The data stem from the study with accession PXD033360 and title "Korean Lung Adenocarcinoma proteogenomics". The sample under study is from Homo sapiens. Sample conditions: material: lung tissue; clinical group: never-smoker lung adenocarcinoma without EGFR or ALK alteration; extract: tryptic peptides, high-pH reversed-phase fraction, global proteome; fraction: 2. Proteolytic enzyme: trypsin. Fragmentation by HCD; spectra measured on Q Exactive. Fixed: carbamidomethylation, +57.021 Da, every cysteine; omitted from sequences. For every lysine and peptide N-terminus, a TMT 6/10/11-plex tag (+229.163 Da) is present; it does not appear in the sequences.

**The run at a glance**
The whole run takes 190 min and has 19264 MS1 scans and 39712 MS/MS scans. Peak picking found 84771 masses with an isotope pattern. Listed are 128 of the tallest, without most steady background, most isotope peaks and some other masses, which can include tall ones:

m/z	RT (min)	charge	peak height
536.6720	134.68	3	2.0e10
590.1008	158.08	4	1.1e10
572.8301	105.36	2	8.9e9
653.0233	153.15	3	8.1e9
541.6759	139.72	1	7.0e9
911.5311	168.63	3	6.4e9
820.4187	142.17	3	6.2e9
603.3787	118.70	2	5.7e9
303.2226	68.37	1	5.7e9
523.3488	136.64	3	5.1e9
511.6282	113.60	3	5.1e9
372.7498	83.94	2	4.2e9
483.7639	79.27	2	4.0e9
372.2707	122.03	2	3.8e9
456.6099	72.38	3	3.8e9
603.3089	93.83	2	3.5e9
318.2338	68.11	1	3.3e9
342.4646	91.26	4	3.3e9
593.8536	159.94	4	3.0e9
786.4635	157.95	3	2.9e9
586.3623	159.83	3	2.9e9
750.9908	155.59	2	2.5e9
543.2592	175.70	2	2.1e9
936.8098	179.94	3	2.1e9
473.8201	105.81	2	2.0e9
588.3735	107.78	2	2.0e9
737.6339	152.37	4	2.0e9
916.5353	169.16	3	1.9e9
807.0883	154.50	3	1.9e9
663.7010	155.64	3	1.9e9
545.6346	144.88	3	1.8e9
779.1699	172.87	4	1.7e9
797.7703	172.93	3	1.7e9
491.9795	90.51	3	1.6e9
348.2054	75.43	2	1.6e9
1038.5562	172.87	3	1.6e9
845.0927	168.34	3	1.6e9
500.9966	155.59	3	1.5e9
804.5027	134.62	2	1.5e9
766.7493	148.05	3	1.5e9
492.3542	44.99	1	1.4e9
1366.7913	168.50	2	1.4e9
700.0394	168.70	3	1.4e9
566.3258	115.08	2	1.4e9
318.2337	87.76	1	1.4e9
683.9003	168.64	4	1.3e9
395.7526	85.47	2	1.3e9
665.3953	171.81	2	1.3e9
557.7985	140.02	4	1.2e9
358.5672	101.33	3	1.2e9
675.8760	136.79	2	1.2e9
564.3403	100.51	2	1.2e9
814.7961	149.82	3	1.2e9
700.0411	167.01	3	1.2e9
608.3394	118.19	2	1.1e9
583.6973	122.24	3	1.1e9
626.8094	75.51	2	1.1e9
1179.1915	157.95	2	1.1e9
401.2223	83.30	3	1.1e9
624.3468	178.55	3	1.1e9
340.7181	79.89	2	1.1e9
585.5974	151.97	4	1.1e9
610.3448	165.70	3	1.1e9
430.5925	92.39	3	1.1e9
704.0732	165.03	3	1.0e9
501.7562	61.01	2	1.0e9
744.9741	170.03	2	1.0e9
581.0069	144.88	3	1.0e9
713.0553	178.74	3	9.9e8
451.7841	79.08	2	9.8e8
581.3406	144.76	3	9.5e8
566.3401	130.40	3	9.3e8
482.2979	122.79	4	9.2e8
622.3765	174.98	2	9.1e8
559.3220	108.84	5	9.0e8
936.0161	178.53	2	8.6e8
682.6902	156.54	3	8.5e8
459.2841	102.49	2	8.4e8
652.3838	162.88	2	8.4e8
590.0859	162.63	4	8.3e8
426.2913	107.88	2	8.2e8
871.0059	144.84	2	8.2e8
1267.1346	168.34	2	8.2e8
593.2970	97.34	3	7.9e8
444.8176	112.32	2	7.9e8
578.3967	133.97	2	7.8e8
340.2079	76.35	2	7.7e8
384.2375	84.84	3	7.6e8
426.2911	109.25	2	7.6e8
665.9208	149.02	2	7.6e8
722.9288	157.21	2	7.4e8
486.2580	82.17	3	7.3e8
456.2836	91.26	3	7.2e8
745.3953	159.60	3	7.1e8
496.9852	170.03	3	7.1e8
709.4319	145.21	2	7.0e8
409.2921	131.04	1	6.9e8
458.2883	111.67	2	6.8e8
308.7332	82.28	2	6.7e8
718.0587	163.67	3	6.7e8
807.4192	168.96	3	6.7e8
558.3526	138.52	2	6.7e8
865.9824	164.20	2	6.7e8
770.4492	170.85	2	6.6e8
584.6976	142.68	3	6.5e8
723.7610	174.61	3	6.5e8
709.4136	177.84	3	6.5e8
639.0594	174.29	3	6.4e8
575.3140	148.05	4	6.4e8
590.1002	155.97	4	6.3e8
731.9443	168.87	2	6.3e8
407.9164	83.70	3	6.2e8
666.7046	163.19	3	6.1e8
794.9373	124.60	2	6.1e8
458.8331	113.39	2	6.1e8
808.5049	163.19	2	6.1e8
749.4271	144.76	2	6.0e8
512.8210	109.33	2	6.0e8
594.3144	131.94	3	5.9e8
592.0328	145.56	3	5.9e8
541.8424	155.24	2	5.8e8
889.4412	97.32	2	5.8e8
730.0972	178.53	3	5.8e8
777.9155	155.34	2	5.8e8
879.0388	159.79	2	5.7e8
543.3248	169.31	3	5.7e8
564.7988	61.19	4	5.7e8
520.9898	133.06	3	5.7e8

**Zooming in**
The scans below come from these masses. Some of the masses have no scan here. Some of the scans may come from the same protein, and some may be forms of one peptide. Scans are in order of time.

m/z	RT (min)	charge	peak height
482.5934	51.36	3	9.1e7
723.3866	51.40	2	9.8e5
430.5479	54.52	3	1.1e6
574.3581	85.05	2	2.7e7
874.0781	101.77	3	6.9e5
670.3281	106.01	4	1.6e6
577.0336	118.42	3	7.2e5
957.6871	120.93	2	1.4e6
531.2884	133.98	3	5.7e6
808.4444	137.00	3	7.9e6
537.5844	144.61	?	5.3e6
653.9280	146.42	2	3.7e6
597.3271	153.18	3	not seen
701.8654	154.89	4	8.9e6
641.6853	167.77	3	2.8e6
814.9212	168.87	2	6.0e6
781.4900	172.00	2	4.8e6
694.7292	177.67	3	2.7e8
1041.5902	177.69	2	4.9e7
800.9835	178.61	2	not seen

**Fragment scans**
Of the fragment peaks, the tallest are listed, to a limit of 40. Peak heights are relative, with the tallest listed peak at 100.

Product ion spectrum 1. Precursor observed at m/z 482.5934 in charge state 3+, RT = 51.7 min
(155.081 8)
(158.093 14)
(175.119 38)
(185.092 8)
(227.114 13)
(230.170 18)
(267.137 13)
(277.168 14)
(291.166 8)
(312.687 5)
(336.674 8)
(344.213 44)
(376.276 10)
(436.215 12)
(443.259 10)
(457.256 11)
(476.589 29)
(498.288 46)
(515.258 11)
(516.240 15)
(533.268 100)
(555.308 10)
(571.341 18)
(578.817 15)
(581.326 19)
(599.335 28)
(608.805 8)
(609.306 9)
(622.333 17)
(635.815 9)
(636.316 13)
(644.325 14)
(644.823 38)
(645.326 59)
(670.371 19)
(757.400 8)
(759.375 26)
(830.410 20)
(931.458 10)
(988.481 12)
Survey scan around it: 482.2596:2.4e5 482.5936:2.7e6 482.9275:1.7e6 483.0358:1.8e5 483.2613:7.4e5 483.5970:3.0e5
Call: GGPGTASRPSSSR - 99%
From: Vimentin (VIM, P08670)
Fragment matches: GP internal (155.081); y1-NH3 (158.093); y1 (175.119); PS internal (185.092); tag ion (230.170); y5++ (267.137); y6-NH3++ (336.674); b2 (344.213); y4 (436.215); b8++ (457.256); p-H2O+++ (476.589); b4 (498.288); y5-H2O (515.258); y5-NH3 (516.240); y5 (533.268); a5 (571.341); b5-H2O (581.326); b5 (599.335); b6 (670.371); b7 (757.400); y7-NH3 (759.375); y8-NH3 (830.410); y9-NH3 (931.458); y10-NH3 (988.481)

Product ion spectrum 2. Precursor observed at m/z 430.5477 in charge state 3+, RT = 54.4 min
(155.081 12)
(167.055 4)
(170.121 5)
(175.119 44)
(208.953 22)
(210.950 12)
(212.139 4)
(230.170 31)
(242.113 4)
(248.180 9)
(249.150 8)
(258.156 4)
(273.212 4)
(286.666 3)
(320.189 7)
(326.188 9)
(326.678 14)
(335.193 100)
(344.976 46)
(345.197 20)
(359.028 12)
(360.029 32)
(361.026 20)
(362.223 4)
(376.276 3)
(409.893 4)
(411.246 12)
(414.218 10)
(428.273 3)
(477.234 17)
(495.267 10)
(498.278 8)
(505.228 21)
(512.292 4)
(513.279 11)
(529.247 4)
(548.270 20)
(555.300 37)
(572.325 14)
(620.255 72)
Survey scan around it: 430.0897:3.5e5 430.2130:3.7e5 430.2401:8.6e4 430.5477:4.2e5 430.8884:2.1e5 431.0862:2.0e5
Call: DCDPGSPRR isolated at M+1 - 99%
From: Vigilin (HDLBP, Q00341)
Fragment matches: PG internal (155.081); y1 (175.119); tag ion (230.170); PGS internal (242.113); y4-H2O++ (249.150); y4++ (258.156); y5++ (286.666); y6-H2O++ (326.188); y6-NH3++ (326.678); y6++ (335.193); b1 (345.197); y3-NH3 (411.246); y3 (428.273); a2 (477.234); PGSPR internal (495.267); y4-NH3 (498.278); b2 (505.228); y5-NH3 (555.300); y5 (572.325); b3 (620.255)

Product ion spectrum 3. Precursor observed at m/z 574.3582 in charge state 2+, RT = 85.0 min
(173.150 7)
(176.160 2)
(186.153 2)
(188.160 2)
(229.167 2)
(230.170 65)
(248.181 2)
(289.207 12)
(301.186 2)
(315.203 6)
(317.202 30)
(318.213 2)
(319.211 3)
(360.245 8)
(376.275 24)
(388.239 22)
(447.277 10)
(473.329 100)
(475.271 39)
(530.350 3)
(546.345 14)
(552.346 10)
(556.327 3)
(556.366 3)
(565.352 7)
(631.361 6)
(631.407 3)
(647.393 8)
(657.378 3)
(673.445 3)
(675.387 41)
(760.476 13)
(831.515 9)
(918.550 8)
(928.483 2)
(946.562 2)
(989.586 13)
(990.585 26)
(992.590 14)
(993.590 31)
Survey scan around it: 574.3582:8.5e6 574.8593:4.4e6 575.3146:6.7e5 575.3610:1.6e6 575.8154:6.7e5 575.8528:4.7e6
Call: SASVTPK - 70%
From: Gamma-interferon-inducible protein 16 (IFI16, Q16666), if the peptide is right
Fragment matches: tag ion (230.170); a1 (289.207); b1 (317.202); a2 (360.245); y1 (376.275); b2 (388.239); a3 (447.277); y2 (473.329); b3 (475.271); b4-H2O (556.327); y3-H2O (556.366); p-H2O++ (565.352); a5 (647.393); b5-H2O (657.378); y4 (673.445); b5 (675.387); y5 (760.476); y6 (831.515)

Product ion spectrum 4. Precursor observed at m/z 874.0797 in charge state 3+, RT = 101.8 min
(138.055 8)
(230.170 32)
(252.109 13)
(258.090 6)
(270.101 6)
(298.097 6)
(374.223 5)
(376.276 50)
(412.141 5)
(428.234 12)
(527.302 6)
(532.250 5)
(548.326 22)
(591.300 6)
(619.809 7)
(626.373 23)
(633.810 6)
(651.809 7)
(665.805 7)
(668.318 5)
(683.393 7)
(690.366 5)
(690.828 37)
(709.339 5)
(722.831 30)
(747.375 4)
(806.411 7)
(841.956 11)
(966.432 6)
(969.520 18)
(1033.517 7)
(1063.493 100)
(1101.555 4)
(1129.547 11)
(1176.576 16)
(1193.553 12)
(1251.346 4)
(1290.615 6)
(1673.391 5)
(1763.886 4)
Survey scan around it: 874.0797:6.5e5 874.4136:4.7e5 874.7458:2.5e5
Call: M(ox)DVVGTGQCHNIPCEEGDK - 99%
From: Gamma-interferon-inducible protein 16 (IFI16, Q16666)
Fragment matches: tag ion (230.170); HN internal (252.109); PC internal (258.090); CH-CO internal (270.101); CH internal (298.097); y1 (376.276); CHN internal (412.141); b2-CH4SO (428.234); b3-CH4SO (527.302); y7++ (532.250); y3 (548.326); b3 (591.300); b4-CH4SO (626.373); b10++ (665.805); b5-CH4SO (683.393); b4 (690.366); b11++ (722.831); y5 (806.411); y6 (966.432); b8-CH4SO (969.520); b8 (1033.517); y7 (1063.493); b9-CH4SO (1129.547); y8 (1176.576); b9 (1193.553); y9 (1290.615)

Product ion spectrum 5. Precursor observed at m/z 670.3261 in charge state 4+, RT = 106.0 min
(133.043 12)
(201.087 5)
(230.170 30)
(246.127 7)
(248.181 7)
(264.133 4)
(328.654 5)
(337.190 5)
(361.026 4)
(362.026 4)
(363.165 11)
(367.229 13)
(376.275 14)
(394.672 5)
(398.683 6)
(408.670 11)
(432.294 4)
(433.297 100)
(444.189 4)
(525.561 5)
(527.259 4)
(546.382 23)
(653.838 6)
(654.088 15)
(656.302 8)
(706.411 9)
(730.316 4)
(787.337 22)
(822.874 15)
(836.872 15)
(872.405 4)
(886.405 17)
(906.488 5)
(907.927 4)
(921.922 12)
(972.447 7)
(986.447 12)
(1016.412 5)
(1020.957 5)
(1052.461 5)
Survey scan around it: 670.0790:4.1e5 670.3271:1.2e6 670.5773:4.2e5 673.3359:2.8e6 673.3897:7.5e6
Call: HCECAEEGTRNVVAECLGK isolated at M+1 - 99%
From: Cullin-associated NEDD8-dissociated protein 1 (CAND1, Q86VP6)
Fragment matches: immonium C(cam) (133.043); AE internal (201.087); tag ion (230.170); b2++ (264.133); b3++ (328.654); b1 (367.229); y1 (376.275); b4++ (408.670); y2 (433.297); b5++ (444.189); b2 (527.259); y3 (546.382); b3 (656.302); y4 (706.411); b10++ (730.316); b11++ (787.337); b12++ (836.872); b13++ (886.405); y6 (906.488); b14++ (921.922); b15++ (986.447); b6 (1016.412)

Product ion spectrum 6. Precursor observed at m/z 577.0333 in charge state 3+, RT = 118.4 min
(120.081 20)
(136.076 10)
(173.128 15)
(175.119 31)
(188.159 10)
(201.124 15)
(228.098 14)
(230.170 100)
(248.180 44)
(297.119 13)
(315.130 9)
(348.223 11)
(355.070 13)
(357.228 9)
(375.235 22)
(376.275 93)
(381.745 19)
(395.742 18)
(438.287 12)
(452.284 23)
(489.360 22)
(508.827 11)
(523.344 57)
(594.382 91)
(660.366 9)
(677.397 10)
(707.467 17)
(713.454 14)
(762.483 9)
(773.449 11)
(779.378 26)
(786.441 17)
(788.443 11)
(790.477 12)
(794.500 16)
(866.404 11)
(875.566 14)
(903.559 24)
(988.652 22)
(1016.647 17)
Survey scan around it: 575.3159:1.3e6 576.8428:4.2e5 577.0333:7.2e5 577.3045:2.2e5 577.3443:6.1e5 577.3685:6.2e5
Call: RQYLLLHSLK - 99%
From: Cullin-associated NEDD8-dissociated protein 1 (CAND1, Q86VP6)
Fragment matches: immonium Y (136.076); tag ion (230.170); y4-H2O++ (348.223); y4++ (357.228); y1 (376.275); b4++ (395.742); b5++ (452.284); y2 (489.360); b6++ (508.827); b3-NH3 (660.366); b3 (677.397); y4 (713.454); a4 (762.483); b4-NH3 (773.449); b4 (790.477); a5 (875.566); b5 (903.559); a6 (988.652); b6 (1016.647)

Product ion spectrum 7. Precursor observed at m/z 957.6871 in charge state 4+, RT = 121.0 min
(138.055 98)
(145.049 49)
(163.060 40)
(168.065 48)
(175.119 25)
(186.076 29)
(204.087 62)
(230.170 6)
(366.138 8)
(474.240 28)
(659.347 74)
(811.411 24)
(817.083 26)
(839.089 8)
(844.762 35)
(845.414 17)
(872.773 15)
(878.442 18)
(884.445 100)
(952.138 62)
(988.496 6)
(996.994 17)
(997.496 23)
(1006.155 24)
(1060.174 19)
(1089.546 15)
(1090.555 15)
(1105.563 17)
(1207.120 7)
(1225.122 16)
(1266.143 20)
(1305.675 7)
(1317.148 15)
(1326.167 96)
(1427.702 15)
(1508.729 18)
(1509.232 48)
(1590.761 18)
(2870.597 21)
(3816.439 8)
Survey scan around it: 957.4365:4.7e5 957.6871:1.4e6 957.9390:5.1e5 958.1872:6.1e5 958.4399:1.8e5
Call: EDVYRN(HexNAc2Hex6)HSIFLADINQER isolated at M+1 - 90%
From: Palmitoyl-protein thioesterase 1 (PPT1, P50897)
Fragment matches: HexNAc fragment oxonium (138.055); HexNAc-2H2O oxonium (168.065); y1 (175.119); HexNAc-H2O oxonium (186.076); HexNAc oxonium (204.087); tag ion (230.170); HexHexNAc oxonium (366.138); b2 (474.240); y5 (659.347); y7 (845.414); Y1+++ (884.445); Y2+++ (952.138); b6-H2O (988.496); Y3+++ (1006.155); Y4+++ (1060.174); y9 (1105.563); y11 (1305.675); Y1++ (1326.167); Y2++ (1427.702); Y3++ (1508.729); Y3++ iso1 (1509.232)

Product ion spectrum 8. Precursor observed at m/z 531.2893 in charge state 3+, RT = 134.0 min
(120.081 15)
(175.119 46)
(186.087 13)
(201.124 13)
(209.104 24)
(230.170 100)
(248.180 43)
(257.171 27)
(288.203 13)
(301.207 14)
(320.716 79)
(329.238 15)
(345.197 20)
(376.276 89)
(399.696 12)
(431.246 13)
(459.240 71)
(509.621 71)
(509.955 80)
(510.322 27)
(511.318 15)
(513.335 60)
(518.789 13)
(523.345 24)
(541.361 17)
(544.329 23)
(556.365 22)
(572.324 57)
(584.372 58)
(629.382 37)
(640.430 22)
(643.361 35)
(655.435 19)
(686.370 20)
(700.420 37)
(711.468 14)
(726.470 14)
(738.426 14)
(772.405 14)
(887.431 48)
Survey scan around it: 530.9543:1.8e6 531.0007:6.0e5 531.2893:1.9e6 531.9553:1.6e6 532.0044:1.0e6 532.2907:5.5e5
Call: DNLAEDIM(ox)RLR isolated at M+1 - 99%
From: Vimentin (VIM, P08670)
Fragment matches: y1 (175.119); tag ion (230.170); y2 (288.203); b1 (345.197); a2 (431.246); b2 (459.240); p-CH4SO+++ (509.621); p-CH4SO+++ iso1 (509.955); a3 (544.329); b3 (572.324); y5-CH4SO (640.430); b4 (643.361); b5 (772.405); b6 (887.431)

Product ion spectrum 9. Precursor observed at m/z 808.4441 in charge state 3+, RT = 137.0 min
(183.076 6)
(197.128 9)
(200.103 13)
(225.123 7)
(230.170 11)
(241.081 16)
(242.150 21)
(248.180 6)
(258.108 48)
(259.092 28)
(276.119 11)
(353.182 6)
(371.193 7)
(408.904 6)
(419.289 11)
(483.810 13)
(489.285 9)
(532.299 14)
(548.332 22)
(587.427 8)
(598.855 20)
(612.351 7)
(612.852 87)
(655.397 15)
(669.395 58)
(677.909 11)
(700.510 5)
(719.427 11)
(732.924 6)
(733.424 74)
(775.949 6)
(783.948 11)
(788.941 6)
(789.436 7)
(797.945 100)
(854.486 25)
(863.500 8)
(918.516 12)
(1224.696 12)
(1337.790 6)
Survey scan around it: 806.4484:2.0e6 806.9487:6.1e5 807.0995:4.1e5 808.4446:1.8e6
Call: KLHEEEIQELQAQIQE - 99%
From: Vimentin (VIM, P08670)
Fragment matches: QA internal (200.103); tag ion (230.170); IQ internal (242.150); y2-H2O (258.108); y2-NH3 (259.092); y2 (276.119); y3-H2O (371.193); b3++ (419.289); b4++ (483.810); b5++ (548.332); b1 (587.427); b6++ (612.852); b7++ (669.395); b2 (700.510); b8++ (733.424); b9-H2O++ (788.941); b9-NH3++ (789.436); b9++ (797.945); b10++ (854.486); b11++ (918.516); b6 (1224.696); b7 (1337.790)

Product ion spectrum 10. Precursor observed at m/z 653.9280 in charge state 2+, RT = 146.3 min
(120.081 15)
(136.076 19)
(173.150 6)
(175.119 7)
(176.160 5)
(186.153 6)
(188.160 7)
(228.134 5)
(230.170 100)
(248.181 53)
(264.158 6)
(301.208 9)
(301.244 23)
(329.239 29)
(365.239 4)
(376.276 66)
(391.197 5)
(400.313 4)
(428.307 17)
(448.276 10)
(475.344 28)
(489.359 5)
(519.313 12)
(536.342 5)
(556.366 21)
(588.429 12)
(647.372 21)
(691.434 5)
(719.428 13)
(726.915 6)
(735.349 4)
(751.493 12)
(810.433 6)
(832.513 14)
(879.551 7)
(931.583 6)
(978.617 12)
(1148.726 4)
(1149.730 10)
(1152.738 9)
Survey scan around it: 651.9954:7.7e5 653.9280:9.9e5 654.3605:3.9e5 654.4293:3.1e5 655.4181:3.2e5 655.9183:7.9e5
Call: VVQYLVK - 99%
From: Ankyrin repeat and KH domain-containing protein 1 (ANKHD1, Q8IWZ3)
Fragment matches: immonium Y (136.076); VQ internal (228.134); tag ion (230.170); a1 (301.244); b1 (329.239); y1 (376.276); VQY internal (391.197); a2 (400.313); b2 (428.307); y2 (475.344); b3 (556.366); y3 (588.429); a4 (691.434); b4 (719.428); y4 (751.493); b5 (832.513); y5 (879.551); b6 (931.583); y6 (978.617)

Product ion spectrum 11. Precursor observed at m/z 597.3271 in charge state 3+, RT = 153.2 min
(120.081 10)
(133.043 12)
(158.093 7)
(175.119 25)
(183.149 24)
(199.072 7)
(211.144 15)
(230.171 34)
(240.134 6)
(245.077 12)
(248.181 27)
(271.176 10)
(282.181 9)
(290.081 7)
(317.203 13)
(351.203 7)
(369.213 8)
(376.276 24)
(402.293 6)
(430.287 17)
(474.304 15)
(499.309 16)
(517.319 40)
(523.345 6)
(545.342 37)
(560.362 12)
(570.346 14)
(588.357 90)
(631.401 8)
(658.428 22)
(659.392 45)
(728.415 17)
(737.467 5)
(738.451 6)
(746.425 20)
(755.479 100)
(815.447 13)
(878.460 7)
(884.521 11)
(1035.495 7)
Call: SLSAASCEPLASVLR - 99%
From: Ribonuclease inhibitor (RNH1, P13489)
Fragment matches: immonium C(cam) (133.043); y1-NH3 (158.093); y1 (175.119); PL-CO internal (183.149); PL internal (211.144); tag ion (230.171); y2-NH3 (271.176); PLA internal (282.181); CE internal (290.081); b1 (317.203); PLAS internal (369.213); a2 (402.293); b2 (430.287); y4 (474.304); b3-H2O (499.309); b3 (517.319); y5 (545.342); a4 (560.362); b4-H2O (570.346); b4 (588.357); a5 (631.401); y6 (658.428); b5 (659.392); b6-H2O (728.415); y7-H2O (737.467); y7-NH3 (738.451); b6 (746.425); y7 (755.479); y8 (884.521); b8 (1035.495)

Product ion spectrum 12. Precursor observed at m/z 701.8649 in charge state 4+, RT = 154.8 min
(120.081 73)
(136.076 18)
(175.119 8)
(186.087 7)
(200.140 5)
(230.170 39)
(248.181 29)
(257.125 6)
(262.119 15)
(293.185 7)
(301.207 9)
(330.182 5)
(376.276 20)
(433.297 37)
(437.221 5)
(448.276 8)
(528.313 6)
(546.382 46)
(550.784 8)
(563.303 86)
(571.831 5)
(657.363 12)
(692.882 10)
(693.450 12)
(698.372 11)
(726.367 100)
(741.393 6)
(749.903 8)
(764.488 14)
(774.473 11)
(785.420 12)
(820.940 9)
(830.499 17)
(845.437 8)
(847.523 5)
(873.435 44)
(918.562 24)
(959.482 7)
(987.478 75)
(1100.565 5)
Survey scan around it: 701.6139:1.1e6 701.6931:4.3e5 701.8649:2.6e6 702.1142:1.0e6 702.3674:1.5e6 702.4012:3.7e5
Call: AFDYFNLAANAGNSHAM(ox)AFLGK - 90%
From: Protein sel-1 homolog 1 (SEL1L, Q9UBV2)
Fragment matches: immonium F (120.081); immonium Y (136.076); AN internal (186.087); tag ion (230.170); AAN internal (257.125); FN internal (262.119); b1 (301.207); y1 (376.276); y2 (433.297); b2 (448.276); y3 (546.382); b3 (563.303); y4 (693.450); a4 (698.372); b4 (726.367); y5 (764.488); a5 (845.437); y6-CH4SO (847.523); b5 (873.435); y7-CH4SO (918.562); a6 (959.482); b6 (987.478); b7 (1100.565)

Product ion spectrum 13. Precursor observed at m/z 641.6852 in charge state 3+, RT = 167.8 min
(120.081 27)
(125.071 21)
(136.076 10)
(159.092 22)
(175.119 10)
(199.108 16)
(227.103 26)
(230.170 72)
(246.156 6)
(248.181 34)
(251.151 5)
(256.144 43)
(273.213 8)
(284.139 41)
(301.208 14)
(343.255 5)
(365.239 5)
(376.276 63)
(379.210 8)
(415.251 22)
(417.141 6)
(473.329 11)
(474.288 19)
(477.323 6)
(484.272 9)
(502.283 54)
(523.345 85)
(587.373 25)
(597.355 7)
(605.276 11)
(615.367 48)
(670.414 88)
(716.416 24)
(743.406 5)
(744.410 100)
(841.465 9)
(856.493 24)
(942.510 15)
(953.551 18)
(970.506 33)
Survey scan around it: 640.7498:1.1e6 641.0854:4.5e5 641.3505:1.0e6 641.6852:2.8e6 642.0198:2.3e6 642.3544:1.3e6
Call: ANSLEPEPWFFK - 99%
From: Tyrosine-protein kinase Lck (LCK, P06239)
Fragment matches: immonium F (120.081); immonium W (159.092); EP-CO internal (199.108); EP internal (227.103); tag ion (230.170); PW-CO internal (256.144); a1 (273.213); PW internal (284.139); b1 (301.208); y1 (376.276); b2 (415.251); a3 (474.288); b3-H2O (484.272); b3 (502.283); y2 (523.345); a4 (587.373); b4-H2O (597.355); b4 (615.367); y3 (670.414); a5 (716.416); b5 (744.410); b6 (841.465); y4 (856.493); a7 (942.510); y5 (953.551); b7 (970.506)

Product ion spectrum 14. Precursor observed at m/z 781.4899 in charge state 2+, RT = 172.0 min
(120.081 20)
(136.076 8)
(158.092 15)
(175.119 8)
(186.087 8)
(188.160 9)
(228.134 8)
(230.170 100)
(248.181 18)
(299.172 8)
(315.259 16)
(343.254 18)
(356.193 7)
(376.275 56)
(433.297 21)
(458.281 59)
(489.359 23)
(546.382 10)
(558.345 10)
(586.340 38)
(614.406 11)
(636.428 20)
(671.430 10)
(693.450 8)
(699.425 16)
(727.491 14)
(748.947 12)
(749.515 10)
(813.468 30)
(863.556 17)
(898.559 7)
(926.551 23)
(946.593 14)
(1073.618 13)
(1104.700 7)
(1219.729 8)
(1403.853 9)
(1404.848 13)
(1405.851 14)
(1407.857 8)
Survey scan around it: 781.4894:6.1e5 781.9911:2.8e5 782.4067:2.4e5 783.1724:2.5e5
Call: LDQINLFLK - 99%
From: Intermembrane lipid transfer protein VPS13B (VPS13B, Q7Z7G8)
Fragment matches: immonium F (120.081); IN internal (228.134); tag ion (230.170); a1 (315.259); b1 (343.254); QIN internal (356.193); y1 (376.275); b2 (458.281); y2 (489.359); a3 (558.345); b3 (586.340); y3 (636.428); a4 (671.430); b4 (699.425); y4 (749.515); b5 (813.468); y5 (863.556); a6 (898.559); b6 (926.551); b7 (1073.618); y7 (1104.700); y8 (1219.729)

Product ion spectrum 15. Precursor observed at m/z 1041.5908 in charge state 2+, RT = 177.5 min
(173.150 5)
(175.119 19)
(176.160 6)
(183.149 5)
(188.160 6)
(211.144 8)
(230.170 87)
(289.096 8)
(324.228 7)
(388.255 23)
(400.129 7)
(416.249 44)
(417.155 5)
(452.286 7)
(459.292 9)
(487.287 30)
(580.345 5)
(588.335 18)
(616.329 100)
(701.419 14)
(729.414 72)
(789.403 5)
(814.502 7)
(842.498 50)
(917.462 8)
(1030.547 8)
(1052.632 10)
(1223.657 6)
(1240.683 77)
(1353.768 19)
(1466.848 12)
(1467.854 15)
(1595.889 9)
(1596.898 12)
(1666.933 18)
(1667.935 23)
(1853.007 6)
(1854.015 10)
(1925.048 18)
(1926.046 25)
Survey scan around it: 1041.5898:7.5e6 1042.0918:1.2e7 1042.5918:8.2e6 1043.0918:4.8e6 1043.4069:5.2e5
Call: WAELLPLLQQCQVVR - 99%
From: Ribonuclease inhibitor (RNH1, P13489)
Fragment matches: y1 (175.119); LP-CO internal (183.149); LP internal (211.144); tag ion (230.170); QC internal (289.096); LLP internal (324.228); a1 (388.255); b1 (416.249); QQC internal (417.155); PLLQ internal (452.286); a2 (459.292); b2 (487.287); PLLQQ internal (580.345); a3 (588.335); b3 (616.329); a4 (701.419); b4 (729.414); y6 (789.403); a5 (814.502); b5 (842.498); y7 (917.462); y8 (1030.547); b7 (1052.632); y10-NH3 (1223.657); y10 (1240.683); y11 (1353.768); y12 (1466.848); y12 iso1 (1467.854); y13 (1595.889); y13 iso1 (1596.898); y14 (1666.933); y14 iso1 (1667.935)

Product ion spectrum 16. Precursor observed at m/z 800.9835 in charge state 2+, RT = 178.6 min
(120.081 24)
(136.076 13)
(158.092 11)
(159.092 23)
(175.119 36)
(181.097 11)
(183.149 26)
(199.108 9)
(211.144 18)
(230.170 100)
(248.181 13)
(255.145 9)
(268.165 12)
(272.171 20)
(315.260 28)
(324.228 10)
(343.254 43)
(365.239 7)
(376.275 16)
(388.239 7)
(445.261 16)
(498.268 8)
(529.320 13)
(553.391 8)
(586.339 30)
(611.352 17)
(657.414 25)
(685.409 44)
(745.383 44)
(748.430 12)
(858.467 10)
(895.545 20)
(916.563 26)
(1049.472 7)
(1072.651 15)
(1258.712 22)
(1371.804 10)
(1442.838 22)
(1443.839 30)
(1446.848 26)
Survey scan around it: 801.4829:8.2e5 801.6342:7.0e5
Call: LGEGVPILASFLR - 99%
From: Cullin-associated NEDD8-dissociated protein 1 (CAND1, Q86VP6)
Fragment matches: immonium F (120.081); y1-NH3 (158.092); y1 (175.119); tag ion (230.170); a1 (315.260); PIL internal (324.228); b1 (343.254); b3 (529.320); b4 (586.339); a5 (657.414); b5 (685.409); b7 (895.545); y8 (916.563); y10 (1072.651); y12 (1258.712)

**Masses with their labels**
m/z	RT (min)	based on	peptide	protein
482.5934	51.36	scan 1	GGPGTASRPSSSR	VIM
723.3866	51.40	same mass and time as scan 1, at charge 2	GGPGTASRPSSSR	VIM
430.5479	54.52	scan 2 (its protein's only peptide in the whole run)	DCDPGSPRR isolated at M+1	HDLBP (rests on one peptide)
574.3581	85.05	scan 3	SASVTPK (uncertain)	IFI16, if the peptide is right
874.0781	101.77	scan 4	M(ox)DVVGTGQCHNIPCEEGDK	IFI16
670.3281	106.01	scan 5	HCECAEEGTRNVVAECLGK isolated at M+1	CAND1
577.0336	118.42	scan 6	RQYLLLHSLK	CAND1
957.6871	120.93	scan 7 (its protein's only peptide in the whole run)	EDVYRN(HexNAc2Hex6)HSIFLADINQER isolated at M+1	PPT1 (rests on one peptide)
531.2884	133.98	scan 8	DNLAEDIM(ox)RLR isolated at M+1	VIM
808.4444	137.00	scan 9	KLHEEEIQELQAQIQE	VIM
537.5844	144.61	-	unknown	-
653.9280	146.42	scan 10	VVQYLVK	ANKHD1
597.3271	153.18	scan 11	SLSAASCEPLASVLR	RNH1
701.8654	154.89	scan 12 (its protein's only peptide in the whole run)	AFDYFNLAANAGNSHAM(ox)AFLGK	SEL1L (rests on one peptide)
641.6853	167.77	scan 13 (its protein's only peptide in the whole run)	ANSLEPEPWFFK	LCK (rests on one peptide)
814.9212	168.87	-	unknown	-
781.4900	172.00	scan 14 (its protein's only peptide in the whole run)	LDQINLFLK	VPS13B (rests on one peptide)
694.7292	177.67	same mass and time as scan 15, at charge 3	WAELLPLLQQCQVVR	RNH1
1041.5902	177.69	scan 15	WAELLPLLQQCQVVR	RNH1
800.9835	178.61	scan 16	LGEGVPILASFLR	CAND1

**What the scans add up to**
- Scans 1, 8 and 9: 3 peptides of Vimentin (VIM, P08670). These scans cover residues 16-28, 176-186 and 236-251 of its 466 residues.
- Scans 5, 6 and 16: 3 peptides of Cullin-associated NEDD8-dissociated protein 1 (CAND1, Q86VP6). These scans cover residues 648-660, 905-914 and 939-957 of its 1230 residues.
- Scans 11 and 15: 2 peptides of Ribonuclease inhibitor (RNH1, P13489). These scans cover residues 20-34 and 153-167 of its 461 residues.